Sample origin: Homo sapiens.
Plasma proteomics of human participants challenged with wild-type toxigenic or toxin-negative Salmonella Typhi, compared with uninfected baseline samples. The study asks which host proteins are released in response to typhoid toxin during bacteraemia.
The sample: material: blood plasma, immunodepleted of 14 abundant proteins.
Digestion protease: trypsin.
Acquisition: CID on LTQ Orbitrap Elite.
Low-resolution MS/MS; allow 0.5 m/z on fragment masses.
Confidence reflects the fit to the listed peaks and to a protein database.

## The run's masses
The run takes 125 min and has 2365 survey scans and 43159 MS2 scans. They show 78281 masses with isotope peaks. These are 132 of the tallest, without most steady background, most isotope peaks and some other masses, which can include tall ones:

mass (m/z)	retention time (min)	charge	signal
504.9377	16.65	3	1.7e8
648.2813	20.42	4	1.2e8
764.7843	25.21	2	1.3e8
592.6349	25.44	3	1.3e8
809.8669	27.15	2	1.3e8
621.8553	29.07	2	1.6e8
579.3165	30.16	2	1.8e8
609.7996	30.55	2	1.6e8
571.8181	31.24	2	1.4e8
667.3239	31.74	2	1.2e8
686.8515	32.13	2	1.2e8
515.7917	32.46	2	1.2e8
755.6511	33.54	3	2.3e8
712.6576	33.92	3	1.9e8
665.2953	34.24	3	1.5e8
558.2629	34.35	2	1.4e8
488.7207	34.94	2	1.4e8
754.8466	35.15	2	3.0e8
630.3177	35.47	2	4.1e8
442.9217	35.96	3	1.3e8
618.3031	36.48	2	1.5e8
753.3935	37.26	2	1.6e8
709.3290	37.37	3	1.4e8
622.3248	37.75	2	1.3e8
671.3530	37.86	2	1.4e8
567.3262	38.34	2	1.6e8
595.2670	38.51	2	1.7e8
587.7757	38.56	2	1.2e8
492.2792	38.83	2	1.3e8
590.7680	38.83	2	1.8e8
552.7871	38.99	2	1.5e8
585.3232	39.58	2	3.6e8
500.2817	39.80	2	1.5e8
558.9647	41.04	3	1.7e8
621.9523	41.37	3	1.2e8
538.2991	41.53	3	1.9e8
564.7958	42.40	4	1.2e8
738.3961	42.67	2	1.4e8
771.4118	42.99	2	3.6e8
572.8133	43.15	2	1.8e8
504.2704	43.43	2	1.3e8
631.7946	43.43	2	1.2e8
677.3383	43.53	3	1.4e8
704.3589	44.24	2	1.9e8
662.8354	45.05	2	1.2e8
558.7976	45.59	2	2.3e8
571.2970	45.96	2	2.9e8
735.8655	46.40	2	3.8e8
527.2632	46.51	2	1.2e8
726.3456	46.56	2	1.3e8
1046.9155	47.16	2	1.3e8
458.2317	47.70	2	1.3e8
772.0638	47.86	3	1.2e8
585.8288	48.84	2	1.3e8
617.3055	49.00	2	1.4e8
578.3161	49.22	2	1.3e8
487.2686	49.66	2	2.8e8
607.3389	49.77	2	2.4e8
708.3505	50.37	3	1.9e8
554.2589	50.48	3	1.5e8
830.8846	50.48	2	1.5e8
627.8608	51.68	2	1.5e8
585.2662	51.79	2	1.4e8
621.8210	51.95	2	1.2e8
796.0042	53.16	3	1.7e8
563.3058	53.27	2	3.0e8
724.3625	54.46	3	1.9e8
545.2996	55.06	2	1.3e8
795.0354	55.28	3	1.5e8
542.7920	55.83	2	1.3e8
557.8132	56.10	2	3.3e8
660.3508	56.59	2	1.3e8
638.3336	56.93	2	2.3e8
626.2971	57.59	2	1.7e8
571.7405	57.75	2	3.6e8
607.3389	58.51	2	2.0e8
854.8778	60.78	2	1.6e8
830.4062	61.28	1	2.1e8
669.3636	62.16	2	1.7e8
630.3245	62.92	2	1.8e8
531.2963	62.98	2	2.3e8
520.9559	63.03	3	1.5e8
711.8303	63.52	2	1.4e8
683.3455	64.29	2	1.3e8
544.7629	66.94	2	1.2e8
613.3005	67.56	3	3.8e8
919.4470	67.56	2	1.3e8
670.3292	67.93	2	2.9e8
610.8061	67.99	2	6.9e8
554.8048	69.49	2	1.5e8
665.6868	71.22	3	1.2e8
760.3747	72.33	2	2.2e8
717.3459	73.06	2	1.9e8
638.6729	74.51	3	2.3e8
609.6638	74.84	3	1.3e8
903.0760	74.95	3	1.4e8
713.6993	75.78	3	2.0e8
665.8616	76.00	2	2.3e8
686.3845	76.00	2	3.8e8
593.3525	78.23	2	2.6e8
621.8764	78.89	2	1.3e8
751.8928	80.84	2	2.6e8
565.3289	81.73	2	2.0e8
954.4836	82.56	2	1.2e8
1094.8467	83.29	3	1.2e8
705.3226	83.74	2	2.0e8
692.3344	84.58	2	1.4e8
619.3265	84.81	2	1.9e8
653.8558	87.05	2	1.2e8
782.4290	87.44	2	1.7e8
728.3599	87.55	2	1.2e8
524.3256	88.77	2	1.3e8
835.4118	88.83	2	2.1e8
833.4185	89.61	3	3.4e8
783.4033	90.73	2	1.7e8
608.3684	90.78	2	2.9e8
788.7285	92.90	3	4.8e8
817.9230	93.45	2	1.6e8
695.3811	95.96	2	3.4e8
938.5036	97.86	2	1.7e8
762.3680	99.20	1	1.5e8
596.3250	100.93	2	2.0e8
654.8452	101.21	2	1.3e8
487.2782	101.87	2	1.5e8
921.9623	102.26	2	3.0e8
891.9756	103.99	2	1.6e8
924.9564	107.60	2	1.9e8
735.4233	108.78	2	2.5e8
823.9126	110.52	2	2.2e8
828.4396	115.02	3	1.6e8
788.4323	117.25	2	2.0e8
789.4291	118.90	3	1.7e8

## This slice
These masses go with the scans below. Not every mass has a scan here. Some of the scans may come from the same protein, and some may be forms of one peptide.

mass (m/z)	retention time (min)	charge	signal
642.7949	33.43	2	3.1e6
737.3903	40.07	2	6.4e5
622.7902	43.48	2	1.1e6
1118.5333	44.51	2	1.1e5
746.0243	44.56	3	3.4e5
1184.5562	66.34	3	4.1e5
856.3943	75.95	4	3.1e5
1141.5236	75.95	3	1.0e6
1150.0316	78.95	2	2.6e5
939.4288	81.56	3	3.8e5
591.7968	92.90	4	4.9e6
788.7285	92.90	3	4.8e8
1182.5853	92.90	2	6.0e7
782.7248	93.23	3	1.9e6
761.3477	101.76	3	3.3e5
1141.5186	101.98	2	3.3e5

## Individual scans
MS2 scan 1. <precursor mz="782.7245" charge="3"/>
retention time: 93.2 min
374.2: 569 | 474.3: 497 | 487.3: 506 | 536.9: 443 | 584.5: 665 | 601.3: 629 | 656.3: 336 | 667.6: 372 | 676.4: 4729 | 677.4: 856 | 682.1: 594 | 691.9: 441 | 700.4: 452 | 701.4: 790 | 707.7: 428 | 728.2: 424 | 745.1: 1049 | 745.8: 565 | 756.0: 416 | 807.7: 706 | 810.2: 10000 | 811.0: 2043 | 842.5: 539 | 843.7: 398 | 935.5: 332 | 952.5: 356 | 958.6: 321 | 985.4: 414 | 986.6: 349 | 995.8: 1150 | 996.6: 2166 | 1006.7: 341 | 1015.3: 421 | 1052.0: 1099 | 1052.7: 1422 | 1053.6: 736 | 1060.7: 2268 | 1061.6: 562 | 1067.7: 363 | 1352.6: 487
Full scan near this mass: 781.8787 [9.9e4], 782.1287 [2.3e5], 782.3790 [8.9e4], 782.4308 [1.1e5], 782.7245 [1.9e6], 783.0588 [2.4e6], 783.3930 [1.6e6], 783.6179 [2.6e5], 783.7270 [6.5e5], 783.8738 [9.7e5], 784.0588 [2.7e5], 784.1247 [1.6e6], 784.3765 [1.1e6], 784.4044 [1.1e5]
Marked peaks:
584.5	y10++
601.3	y4
667.6	y12-H2O++
676.4	y12++
700.4	y5
745.1	y20+++
810.2	y15++
842.5	y7
995.8	b9
996.6	y18++
1052.0	y19-H2O++ or y19-NH3++
1052.7	y9-H2O
1060.7	y19++
Putative peptide: LLQD[Dehydrated]EFPGIPSPLDAAVEC[Carbamidomethyl]HR 0.30 or LLQDE[Dehydrated]FPGIPSPLDAAVEC[Carbamidomethyl]HR 0.10 or none of these 0.60
These differ only in where the modification sits.
Protein: Hemopexin (HPX, P02790), if the peptide is right

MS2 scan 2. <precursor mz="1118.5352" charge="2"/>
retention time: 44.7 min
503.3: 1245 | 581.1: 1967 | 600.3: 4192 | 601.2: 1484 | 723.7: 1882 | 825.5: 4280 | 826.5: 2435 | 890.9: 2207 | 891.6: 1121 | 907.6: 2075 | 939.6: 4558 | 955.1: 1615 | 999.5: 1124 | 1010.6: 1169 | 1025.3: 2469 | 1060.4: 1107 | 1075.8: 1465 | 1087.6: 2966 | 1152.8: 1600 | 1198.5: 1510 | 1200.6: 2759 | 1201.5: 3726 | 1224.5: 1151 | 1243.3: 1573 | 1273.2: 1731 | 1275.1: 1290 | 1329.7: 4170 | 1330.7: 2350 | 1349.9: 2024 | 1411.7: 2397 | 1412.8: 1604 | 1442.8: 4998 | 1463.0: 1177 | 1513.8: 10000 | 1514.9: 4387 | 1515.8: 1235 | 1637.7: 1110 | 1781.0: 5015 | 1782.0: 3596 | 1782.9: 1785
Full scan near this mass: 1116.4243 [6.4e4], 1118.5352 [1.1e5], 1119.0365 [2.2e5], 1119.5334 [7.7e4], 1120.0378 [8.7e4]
Marked peaks:
503.3	y4
600.3	y5
601.2	y5 isotope
723.7	b8
825.5	y7
826.5	y7 isotope
890.9	y16++
907.6	b10
939.6	y8
955.1	y17++
1200.6	y10
1329.7	y11
1330.7	y11 isotope
1411.7	b14
1412.8	b14 isotope
1442.8	y12
1513.8	y13
1514.9	y13 isotope
1781.0	y16
1782.0	y16 isotope
Putative peptide: AGAQQPAVALETC[Carbamidomethyl]NPQPC[Carbamidomethyl]PAR 0.99
Protein: A disintegrin and metalloproteinase with thrombospondin motifs 13 (ADAMTS13, Q76LX8)

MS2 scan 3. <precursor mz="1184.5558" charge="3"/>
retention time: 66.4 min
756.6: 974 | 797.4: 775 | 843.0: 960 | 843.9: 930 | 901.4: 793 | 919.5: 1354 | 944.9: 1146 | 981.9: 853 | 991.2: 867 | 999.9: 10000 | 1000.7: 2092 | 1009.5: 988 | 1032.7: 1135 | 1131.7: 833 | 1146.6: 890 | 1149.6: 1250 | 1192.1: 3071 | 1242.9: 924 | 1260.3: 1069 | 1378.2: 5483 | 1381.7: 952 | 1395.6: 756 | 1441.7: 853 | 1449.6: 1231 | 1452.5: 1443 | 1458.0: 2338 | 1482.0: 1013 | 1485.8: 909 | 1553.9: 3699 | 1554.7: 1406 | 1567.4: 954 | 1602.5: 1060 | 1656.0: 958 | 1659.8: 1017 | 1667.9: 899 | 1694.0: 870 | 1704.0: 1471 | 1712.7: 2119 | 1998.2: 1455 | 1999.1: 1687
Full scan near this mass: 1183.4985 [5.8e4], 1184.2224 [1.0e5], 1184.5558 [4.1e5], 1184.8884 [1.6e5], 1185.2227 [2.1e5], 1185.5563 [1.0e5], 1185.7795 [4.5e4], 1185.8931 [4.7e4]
Marked peaks:
756.6	y14++
797.4	b6
919.5	y9 or y26+++
991.2	y19-H2O++
999.9	y19++
1009.5	b8
1032.7	y10
1131.7	y11
1192.1	y23++
1242.9	y12-NH3
1378.2	y26++
1381.7	b24++
1553.9	b13
1554.7	b13 isotope
1602.5	b29-H2O++
1656.0	y30++
1667.9	b30++
1712.7	y31++
Putative peptide: KIYMTC[Carbamidomethyl]PDC[Carbamidomethyl]PSSIPTDSSN[Deamidated]HQVLEAATESLAK 0.45 or KIYMTC[Carbamidomethyl]PDC[Carbamidomethyl]PSSIPTDSSNHQ[Deamidated]VLEAATESLAK 0.25 or KIYMTC[Carbamidomethyl]PDC[Carbamidomethyl]PSSIPTDSSNHQVLEAATESLAK with an M+1 precursor 0.05 or none of these 0.25
Protein: Fetuin-B (FETUB, Q9UGM5), if the peptide is right

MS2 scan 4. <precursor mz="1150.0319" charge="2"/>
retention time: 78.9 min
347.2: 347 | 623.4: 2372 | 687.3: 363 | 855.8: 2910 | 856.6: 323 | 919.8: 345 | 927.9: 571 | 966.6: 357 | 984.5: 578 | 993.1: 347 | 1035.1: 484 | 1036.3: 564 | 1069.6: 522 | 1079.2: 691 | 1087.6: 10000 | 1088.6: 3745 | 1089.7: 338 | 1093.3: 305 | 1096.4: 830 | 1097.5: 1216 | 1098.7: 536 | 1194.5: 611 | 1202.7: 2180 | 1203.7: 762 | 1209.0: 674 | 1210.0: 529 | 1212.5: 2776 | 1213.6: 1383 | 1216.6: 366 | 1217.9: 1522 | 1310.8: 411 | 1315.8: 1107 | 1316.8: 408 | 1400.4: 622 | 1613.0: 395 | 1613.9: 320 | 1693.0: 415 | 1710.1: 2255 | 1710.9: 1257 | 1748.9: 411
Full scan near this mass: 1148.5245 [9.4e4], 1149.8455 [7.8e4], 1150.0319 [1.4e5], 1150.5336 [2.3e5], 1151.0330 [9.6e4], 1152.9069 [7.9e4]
Marked peaks:
347.2	b3
687.3	b6
855.8	y15++
919.8	y16++
966.6	b9-H2O
984.5	b9
1087.6	y9
1088.6	y9 isotope
1097.5	b10
1098.7	b10 isotope
1194.5	b11-H2O
1202.7	y10
1203.7	y10 isotope
1212.5	b11
1213.6	b11 isotope
1315.8	y11
1316.8	y11 isotope
1613.0	y14
1613.9	y14 isotope
1693.0	y15-NH3
1710.1	y15
1748.9	b16
Putative peptide: C[Carbamidomethyl]ADDQPPSILDPPDQVQFEK 0.90
Protein: Hepatocyte growth factor-like protein (MST1, P26927)

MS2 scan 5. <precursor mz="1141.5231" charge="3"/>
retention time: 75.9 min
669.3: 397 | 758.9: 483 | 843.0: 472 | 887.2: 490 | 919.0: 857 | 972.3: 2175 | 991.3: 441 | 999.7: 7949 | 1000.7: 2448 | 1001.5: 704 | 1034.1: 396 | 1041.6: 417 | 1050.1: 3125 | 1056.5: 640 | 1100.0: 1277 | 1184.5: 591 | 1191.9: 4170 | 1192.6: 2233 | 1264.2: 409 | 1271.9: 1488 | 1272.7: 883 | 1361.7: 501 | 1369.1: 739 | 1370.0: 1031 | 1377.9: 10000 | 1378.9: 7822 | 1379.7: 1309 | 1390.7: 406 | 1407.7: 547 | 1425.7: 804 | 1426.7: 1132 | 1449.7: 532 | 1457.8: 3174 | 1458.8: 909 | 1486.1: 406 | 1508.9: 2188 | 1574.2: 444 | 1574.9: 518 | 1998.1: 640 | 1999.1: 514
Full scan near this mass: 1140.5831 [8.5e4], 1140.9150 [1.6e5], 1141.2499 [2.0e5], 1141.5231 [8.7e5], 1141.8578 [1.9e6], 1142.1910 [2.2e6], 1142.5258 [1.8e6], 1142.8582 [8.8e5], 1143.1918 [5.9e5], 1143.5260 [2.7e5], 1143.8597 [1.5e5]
Marked peaks:
669.3	b5
843.0	y16++
919.0	y26+++
972.3	y27+++
999.7	y19++
1041.6	b8
1056.5	y20++
1100.0	y21++
1191.9	y23++
1271.9	y24++
1377.9	y26++
1407.7	b12-H2O
1425.7	b12
1457.8	y27++
1998.1	y19
1999.1	y19 isotope
Putative peptide: IYMTC[Carbamidomethyl]PDC[Carbamidomethyl]PSSIPTDSSNHQVLEAATESLAK 0.90
Protein: Fetuin-B (FETUB, Q9UGM5)

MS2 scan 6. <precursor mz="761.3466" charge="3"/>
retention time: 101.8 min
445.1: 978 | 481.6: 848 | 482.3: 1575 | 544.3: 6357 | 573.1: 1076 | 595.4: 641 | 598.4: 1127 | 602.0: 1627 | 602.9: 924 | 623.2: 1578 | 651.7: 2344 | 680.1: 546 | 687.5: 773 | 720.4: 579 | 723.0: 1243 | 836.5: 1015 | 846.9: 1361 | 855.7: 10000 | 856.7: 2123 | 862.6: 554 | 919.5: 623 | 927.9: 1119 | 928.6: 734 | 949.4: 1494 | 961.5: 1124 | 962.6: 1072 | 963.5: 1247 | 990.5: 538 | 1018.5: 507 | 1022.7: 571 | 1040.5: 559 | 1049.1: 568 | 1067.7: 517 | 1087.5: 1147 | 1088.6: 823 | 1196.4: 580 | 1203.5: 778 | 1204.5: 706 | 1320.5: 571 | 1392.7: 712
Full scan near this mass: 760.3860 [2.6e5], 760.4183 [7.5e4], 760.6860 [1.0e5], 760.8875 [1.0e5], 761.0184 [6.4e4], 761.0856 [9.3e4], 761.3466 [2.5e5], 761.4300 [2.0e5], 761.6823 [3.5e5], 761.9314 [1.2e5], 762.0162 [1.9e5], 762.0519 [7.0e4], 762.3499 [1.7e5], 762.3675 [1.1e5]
Marked peaks:
445.1	b4
544.3	y9++
573.1	b5
598.4	b11++
602.0	y10++
846.9	y15-NH3++ or y15-H2O++
855.7	y15++
919.5	y16++
949.4	b9-H2O
990.5	y8
1087.5	y9
1088.6	y9 isotope
Putative peptide: C[Pyro-carbamidomethyl]ADDQPPSILDPPDQVQFEK 0.35 or none of these 0.65
Protein: Hepatocyte growth factor-like protein (MST1, P26927), if the peptide is right

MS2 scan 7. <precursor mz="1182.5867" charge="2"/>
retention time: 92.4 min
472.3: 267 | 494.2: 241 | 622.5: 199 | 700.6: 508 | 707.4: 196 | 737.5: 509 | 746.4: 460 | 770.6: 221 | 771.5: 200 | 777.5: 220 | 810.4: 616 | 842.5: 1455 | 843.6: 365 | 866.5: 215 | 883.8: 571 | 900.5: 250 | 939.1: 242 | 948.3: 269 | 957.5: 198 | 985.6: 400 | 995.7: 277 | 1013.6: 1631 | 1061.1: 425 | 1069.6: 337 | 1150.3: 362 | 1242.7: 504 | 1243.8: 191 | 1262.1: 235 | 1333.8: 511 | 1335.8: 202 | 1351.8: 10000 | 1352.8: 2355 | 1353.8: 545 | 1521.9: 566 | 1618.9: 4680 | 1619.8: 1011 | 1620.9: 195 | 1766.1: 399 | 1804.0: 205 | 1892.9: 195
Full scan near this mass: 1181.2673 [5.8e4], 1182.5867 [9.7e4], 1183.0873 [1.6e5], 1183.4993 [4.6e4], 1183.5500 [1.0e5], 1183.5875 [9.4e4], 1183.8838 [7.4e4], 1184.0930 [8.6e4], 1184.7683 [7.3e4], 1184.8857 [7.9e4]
Marked peaks:
472.3	y3
700.6	y5
746.4	b6
842.5	y7
900.5	b8
939.1	y17-H2O++
948.3	y17++
957.5	y8
985.6	a9
995.7	b9-H2O
1013.6	b9
1069.6	y19++
1333.8	y12-H2O
1351.8	y12
1352.8	y12 isotope
1521.9	y14
1618.9	y15
1619.8	y15 isotope
1766.1	y16
Putative peptide: LLQDEFPGIPSPLDAAVEC[Carbamidomethyl]HR 0.99
Protein: Hemopexin (HPX, P02790)

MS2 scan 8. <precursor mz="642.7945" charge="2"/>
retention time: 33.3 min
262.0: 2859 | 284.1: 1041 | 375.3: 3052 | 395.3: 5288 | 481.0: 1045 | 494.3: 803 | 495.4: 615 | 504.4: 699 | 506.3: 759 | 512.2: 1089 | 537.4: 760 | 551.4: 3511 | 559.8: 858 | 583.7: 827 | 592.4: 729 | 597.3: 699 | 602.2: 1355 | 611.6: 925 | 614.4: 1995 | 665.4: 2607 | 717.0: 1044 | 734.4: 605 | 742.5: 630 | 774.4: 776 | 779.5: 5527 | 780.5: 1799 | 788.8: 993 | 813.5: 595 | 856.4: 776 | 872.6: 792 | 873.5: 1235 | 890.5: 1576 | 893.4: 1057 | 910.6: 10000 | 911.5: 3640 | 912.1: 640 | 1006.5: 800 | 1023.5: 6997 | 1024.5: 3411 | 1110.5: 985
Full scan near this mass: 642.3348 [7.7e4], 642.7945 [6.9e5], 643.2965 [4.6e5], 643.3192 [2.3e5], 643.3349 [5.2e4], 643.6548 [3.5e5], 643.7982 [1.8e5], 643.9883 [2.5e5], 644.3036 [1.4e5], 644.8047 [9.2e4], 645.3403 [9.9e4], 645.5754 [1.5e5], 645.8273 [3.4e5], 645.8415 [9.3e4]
Marked peaks:
262.0	b2
375.3	b3
395.3	y3
494.3	y4
506.3	b4
512.2	y9++
551.4	y5
665.4	y6
734.4	b6
774.4	b7-NH3
779.5	y7
780.5	y7 isotope
872.6	b8-H2O
873.5	b8-NH3
890.5	b8
893.4	y8-NH3
910.6	y8
911.5	y8 isotope
1006.5	y9-NH3
1023.5	y9
1024.5	y9 isotope
1110.5	b10
Putative peptide: TC[Carbamidomethyl]IMNNGVGYR 0.99
Protein: Hepatocyte growth factor-like protein (MST1, P26927)

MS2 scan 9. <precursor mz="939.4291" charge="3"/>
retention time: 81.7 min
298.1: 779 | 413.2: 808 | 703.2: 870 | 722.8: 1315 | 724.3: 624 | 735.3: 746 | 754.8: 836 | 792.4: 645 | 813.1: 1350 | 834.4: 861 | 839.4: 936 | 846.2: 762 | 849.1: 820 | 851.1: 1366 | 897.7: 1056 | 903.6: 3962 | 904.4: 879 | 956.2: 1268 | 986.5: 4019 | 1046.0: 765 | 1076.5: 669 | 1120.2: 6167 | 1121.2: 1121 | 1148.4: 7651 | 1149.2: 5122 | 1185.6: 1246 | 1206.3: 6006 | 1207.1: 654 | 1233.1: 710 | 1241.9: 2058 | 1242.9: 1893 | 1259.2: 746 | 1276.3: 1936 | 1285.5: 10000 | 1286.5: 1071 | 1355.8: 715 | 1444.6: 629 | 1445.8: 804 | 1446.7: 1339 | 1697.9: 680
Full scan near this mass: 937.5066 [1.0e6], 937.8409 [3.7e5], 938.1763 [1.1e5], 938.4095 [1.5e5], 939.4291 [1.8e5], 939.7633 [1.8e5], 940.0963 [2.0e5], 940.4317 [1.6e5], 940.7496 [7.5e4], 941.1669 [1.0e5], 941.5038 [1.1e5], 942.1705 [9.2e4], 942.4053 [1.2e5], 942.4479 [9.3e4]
Marked peaks:
703.2	b7
839.4	b21-H2O++
849.1	y24++
956.2	y27++
1120.2	y16
1121.2	y16 isotope
1148.4	b31++
1206.3	y33-H2O++
1259.2	y34++
1446.7	b18-H2O
Putative peptide: KIGSGFLSGGGGTGSSGGSGSGGGGSGGGGGGGSSGR with an M+1 precursor 0.55 or none of these 0.45
Protein: Zinc finger protein 281 (ZNF281, Q9Y2X9), if the peptide is right

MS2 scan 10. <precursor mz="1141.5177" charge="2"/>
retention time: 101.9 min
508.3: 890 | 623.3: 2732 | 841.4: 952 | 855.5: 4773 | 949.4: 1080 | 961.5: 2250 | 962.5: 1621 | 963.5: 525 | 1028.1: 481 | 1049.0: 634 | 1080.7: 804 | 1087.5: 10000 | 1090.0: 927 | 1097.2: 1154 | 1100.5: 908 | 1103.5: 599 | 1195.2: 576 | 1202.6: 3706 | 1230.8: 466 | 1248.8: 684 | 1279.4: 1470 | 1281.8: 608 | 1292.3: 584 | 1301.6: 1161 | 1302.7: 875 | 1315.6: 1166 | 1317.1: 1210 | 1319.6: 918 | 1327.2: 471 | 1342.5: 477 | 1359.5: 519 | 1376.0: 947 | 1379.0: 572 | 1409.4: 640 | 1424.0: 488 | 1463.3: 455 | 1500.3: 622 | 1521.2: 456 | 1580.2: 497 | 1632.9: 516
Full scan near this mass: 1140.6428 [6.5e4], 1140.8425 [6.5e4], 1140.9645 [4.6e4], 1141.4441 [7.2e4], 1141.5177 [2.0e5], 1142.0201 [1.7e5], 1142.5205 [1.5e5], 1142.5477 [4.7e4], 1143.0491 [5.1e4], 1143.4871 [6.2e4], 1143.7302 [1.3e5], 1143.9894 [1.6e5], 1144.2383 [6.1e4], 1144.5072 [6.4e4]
Marked peaks:
855.5	y15++
949.4	b9-H2O
1080.7	b10
1087.5	y9
1202.6	y10
1292.3	b12
1315.6	y11
1632.9	b15
Putative peptide: C[Pyro-carbamidomethyl]ADDQPPSILDPPDQVQFEK 0.35 or none of these 0.65
Protein: Hepatocyte growth factor-like protein (MST1, P26927), if the peptide is right

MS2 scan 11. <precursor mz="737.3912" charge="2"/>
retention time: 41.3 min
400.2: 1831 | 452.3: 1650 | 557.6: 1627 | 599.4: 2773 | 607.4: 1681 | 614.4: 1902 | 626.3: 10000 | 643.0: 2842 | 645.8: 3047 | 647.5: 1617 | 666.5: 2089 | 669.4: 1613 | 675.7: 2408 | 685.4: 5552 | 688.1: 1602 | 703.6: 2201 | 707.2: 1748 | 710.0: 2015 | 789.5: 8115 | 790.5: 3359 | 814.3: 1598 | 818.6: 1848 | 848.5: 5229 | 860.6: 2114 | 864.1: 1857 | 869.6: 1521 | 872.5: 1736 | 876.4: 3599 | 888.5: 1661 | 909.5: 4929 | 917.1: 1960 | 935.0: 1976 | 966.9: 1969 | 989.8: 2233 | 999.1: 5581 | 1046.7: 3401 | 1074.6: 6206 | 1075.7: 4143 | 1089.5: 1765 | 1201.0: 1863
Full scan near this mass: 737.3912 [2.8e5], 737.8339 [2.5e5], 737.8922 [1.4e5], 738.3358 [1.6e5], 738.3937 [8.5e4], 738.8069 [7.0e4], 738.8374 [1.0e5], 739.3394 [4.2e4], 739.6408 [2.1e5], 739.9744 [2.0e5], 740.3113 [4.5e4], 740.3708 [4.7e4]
Marked peaks:
400.2	b4
626.3	y5
685.4	b6
789.5	y6
790.5	y6 isotope
848.5	b7
888.5	y7
1074.6	y8
1075.7	y8 isotope
Putative peptide: GDKVWVYPPEK[Formyl]K 0.30 or GDKVWVYPPEKK[Formyl] 0.10 or none of these 0.60
These differ only in where the modification sits.
Protein: Hemopexin (HPX, P02790), if the peptide is right

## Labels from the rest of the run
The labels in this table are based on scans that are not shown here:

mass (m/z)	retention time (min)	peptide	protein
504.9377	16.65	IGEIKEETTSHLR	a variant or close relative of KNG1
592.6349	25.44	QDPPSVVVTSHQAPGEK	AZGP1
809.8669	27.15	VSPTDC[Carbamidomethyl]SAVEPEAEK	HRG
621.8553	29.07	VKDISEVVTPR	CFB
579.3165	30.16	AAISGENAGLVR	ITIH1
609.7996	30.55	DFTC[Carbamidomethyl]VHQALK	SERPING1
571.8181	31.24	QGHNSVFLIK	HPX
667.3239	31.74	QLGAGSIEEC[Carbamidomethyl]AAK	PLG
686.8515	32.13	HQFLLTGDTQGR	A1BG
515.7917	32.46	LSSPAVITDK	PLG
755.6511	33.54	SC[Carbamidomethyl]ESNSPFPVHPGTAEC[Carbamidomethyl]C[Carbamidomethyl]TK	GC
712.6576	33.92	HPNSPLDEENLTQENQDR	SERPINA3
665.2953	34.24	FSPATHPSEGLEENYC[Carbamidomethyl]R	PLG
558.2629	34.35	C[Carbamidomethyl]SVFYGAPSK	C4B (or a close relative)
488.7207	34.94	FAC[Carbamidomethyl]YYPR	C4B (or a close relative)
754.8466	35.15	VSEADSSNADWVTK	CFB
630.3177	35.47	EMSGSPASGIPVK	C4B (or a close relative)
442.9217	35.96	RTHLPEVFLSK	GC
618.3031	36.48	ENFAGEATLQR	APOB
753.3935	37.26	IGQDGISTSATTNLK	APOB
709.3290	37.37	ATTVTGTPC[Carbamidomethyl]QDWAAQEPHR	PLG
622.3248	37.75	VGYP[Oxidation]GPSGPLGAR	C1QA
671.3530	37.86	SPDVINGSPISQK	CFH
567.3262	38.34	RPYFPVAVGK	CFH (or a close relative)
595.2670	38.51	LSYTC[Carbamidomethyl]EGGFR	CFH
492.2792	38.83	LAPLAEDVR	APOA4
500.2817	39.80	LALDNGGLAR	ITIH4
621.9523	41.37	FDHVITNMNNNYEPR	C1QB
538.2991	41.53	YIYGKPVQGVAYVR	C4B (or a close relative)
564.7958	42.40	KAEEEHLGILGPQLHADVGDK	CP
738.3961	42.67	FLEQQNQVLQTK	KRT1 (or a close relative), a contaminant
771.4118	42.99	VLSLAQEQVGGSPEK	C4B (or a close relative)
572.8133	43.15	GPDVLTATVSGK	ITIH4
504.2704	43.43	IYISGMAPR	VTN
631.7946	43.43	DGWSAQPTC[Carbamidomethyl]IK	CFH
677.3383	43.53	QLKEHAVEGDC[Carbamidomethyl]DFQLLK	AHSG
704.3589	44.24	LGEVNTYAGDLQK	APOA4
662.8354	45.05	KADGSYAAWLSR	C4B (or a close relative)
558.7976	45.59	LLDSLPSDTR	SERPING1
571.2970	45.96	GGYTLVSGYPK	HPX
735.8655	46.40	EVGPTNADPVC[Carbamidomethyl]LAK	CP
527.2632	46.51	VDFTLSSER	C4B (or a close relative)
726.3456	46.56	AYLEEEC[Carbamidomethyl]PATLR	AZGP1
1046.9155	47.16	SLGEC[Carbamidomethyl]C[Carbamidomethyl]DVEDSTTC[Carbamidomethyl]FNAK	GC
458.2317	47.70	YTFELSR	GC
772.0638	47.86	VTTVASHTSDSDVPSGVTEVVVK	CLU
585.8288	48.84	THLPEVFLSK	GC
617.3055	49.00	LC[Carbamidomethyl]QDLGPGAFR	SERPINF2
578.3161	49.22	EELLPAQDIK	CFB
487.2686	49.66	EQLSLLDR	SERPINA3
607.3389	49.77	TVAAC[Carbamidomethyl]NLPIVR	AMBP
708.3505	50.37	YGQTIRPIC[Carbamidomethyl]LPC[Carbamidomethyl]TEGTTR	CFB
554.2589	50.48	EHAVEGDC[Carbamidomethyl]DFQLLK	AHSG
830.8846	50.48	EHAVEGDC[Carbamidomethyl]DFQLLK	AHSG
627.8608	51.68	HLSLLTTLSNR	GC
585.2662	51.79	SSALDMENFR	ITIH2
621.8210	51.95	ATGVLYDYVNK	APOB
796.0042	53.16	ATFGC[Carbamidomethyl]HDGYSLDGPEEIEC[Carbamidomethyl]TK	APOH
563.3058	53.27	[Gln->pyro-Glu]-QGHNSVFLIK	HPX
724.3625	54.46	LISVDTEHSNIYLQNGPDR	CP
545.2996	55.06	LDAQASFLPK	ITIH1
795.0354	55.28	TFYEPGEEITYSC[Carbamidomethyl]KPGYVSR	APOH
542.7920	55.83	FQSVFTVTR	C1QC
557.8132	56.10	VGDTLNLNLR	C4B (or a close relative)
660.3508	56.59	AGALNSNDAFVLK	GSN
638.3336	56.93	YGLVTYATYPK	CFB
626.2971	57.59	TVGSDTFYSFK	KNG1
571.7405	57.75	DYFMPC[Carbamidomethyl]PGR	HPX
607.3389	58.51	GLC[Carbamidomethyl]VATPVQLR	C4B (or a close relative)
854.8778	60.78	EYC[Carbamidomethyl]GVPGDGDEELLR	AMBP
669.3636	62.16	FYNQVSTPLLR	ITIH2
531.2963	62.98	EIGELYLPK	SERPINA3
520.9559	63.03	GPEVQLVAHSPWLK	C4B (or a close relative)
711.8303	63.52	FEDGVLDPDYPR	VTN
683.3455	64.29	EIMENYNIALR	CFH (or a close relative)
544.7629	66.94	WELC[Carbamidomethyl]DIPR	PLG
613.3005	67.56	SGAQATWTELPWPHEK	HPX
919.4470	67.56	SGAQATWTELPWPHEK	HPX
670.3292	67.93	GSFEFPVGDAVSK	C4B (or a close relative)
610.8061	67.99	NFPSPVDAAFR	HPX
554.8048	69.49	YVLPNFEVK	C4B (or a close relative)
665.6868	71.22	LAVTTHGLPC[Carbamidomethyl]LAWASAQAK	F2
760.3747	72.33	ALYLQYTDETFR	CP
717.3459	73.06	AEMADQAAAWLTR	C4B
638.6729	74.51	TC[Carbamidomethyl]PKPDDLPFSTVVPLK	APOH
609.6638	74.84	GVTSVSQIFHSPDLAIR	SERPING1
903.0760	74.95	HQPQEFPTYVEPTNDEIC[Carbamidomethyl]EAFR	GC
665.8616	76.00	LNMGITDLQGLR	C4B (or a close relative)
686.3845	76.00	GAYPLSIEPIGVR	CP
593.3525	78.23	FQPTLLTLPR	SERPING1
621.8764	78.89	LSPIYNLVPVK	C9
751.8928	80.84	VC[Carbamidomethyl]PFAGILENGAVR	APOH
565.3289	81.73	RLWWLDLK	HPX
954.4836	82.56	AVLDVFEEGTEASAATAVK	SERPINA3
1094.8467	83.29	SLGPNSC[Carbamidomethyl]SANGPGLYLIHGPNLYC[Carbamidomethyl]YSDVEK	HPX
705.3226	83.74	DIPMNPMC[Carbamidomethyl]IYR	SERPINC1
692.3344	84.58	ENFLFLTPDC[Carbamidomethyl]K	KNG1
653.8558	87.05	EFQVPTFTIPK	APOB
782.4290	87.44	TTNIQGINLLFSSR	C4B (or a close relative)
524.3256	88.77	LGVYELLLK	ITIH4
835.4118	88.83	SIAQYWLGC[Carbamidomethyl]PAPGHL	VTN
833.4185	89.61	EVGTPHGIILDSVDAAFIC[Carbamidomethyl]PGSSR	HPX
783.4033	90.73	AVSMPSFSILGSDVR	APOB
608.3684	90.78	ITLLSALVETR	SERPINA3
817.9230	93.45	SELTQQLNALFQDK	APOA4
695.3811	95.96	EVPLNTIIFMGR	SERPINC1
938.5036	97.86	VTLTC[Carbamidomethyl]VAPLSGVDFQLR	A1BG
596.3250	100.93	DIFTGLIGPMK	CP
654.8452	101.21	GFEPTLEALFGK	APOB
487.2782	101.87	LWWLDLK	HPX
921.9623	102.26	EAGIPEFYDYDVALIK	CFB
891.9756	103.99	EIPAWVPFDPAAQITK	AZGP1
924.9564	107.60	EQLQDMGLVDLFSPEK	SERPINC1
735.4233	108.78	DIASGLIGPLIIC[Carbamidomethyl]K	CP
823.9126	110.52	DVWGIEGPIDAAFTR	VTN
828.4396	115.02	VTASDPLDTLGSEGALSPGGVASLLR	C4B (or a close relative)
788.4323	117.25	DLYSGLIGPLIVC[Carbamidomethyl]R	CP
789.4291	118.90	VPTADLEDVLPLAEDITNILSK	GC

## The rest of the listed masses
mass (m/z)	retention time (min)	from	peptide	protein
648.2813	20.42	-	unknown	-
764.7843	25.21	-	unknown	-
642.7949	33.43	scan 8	TC[Carbamidomethyl]IMNNGVGYR	MST1
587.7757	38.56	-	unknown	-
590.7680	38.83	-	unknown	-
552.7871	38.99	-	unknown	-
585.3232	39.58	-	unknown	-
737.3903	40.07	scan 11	GDKVWVYPPEK[Formyl]K (only a guess)	HPX, if the peptide is right
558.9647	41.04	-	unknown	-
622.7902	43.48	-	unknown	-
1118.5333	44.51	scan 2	AGAQQPAVALETC[Carbamidomethyl]NPQPC[Carbamidomethyl]PAR	ADAMTS13
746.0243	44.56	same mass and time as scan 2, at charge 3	AGAQQPAVALETC[Carbamidomethyl]NPQPC[Carbamidomethyl]PAR	ADAMTS13
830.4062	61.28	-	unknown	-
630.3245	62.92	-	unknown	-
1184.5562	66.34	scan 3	KIYMTC[Carbamidomethyl]PDC[Carbamidomethyl]PSSIPTDSSN[Deamidated]HQVLEAATESLAK (only a guess)	FETUB, if the peptide is right
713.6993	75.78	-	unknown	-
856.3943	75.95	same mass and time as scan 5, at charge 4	IYMTC[Carbamidomethyl]PDC[Carbamidomethyl]PSSIPTDSSNHQVLEAATESLAK	FETUB
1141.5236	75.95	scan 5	IYMTC[Carbamidomethyl]PDC[Carbamidomethyl]PSSIPTDSSNHQVLEAATESLAK	FETUB
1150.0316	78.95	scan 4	C[Carbamidomethyl]ADDQPPSILDPPDQVQFEK	MST1
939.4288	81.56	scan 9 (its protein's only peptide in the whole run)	KIGSGFLSGGGGTGSSGGSGSGGGGSGGGGGGGSSGR with an M+1 precursor (uncertain)	ZNF281, if the peptide is right (rests on one peptide)
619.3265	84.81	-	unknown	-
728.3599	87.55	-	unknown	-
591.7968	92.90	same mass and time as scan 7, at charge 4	LLQDEFPGIPSPLDAAVEC[Carbamidomethyl]HR	HPX
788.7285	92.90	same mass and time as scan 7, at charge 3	LLQDEFPGIPSPLDAAVEC[Carbamidomethyl]HR	HPX
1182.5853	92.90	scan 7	LLQDEFPGIPSPLDAAVEC[Carbamidomethyl]HR	HPX
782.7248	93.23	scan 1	LLQD[Dehydrated]EFPGIPSPLDAAVEC[Carbamidomethyl]HR (only a guess)	HPX, if the peptide is right
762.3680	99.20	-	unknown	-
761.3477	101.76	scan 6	C[Pyro-carbamidomethyl]ADDQPPSILDPPDQVQFEK (only a guess)	MST1, if the peptide is right
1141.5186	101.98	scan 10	C[Pyro-carbamidomethyl]ADDQPPSILDPPDQVQFEK (only a guess)	MST1, if the peptide is right

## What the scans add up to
- Scans 4 and 8: 2 peptides of Hepatocyte growth factor-like protein (MST1, P26927). These scans cover residues 109-119 and 448-467 of its 711 residues. Scans 6 and 10 may belong here too.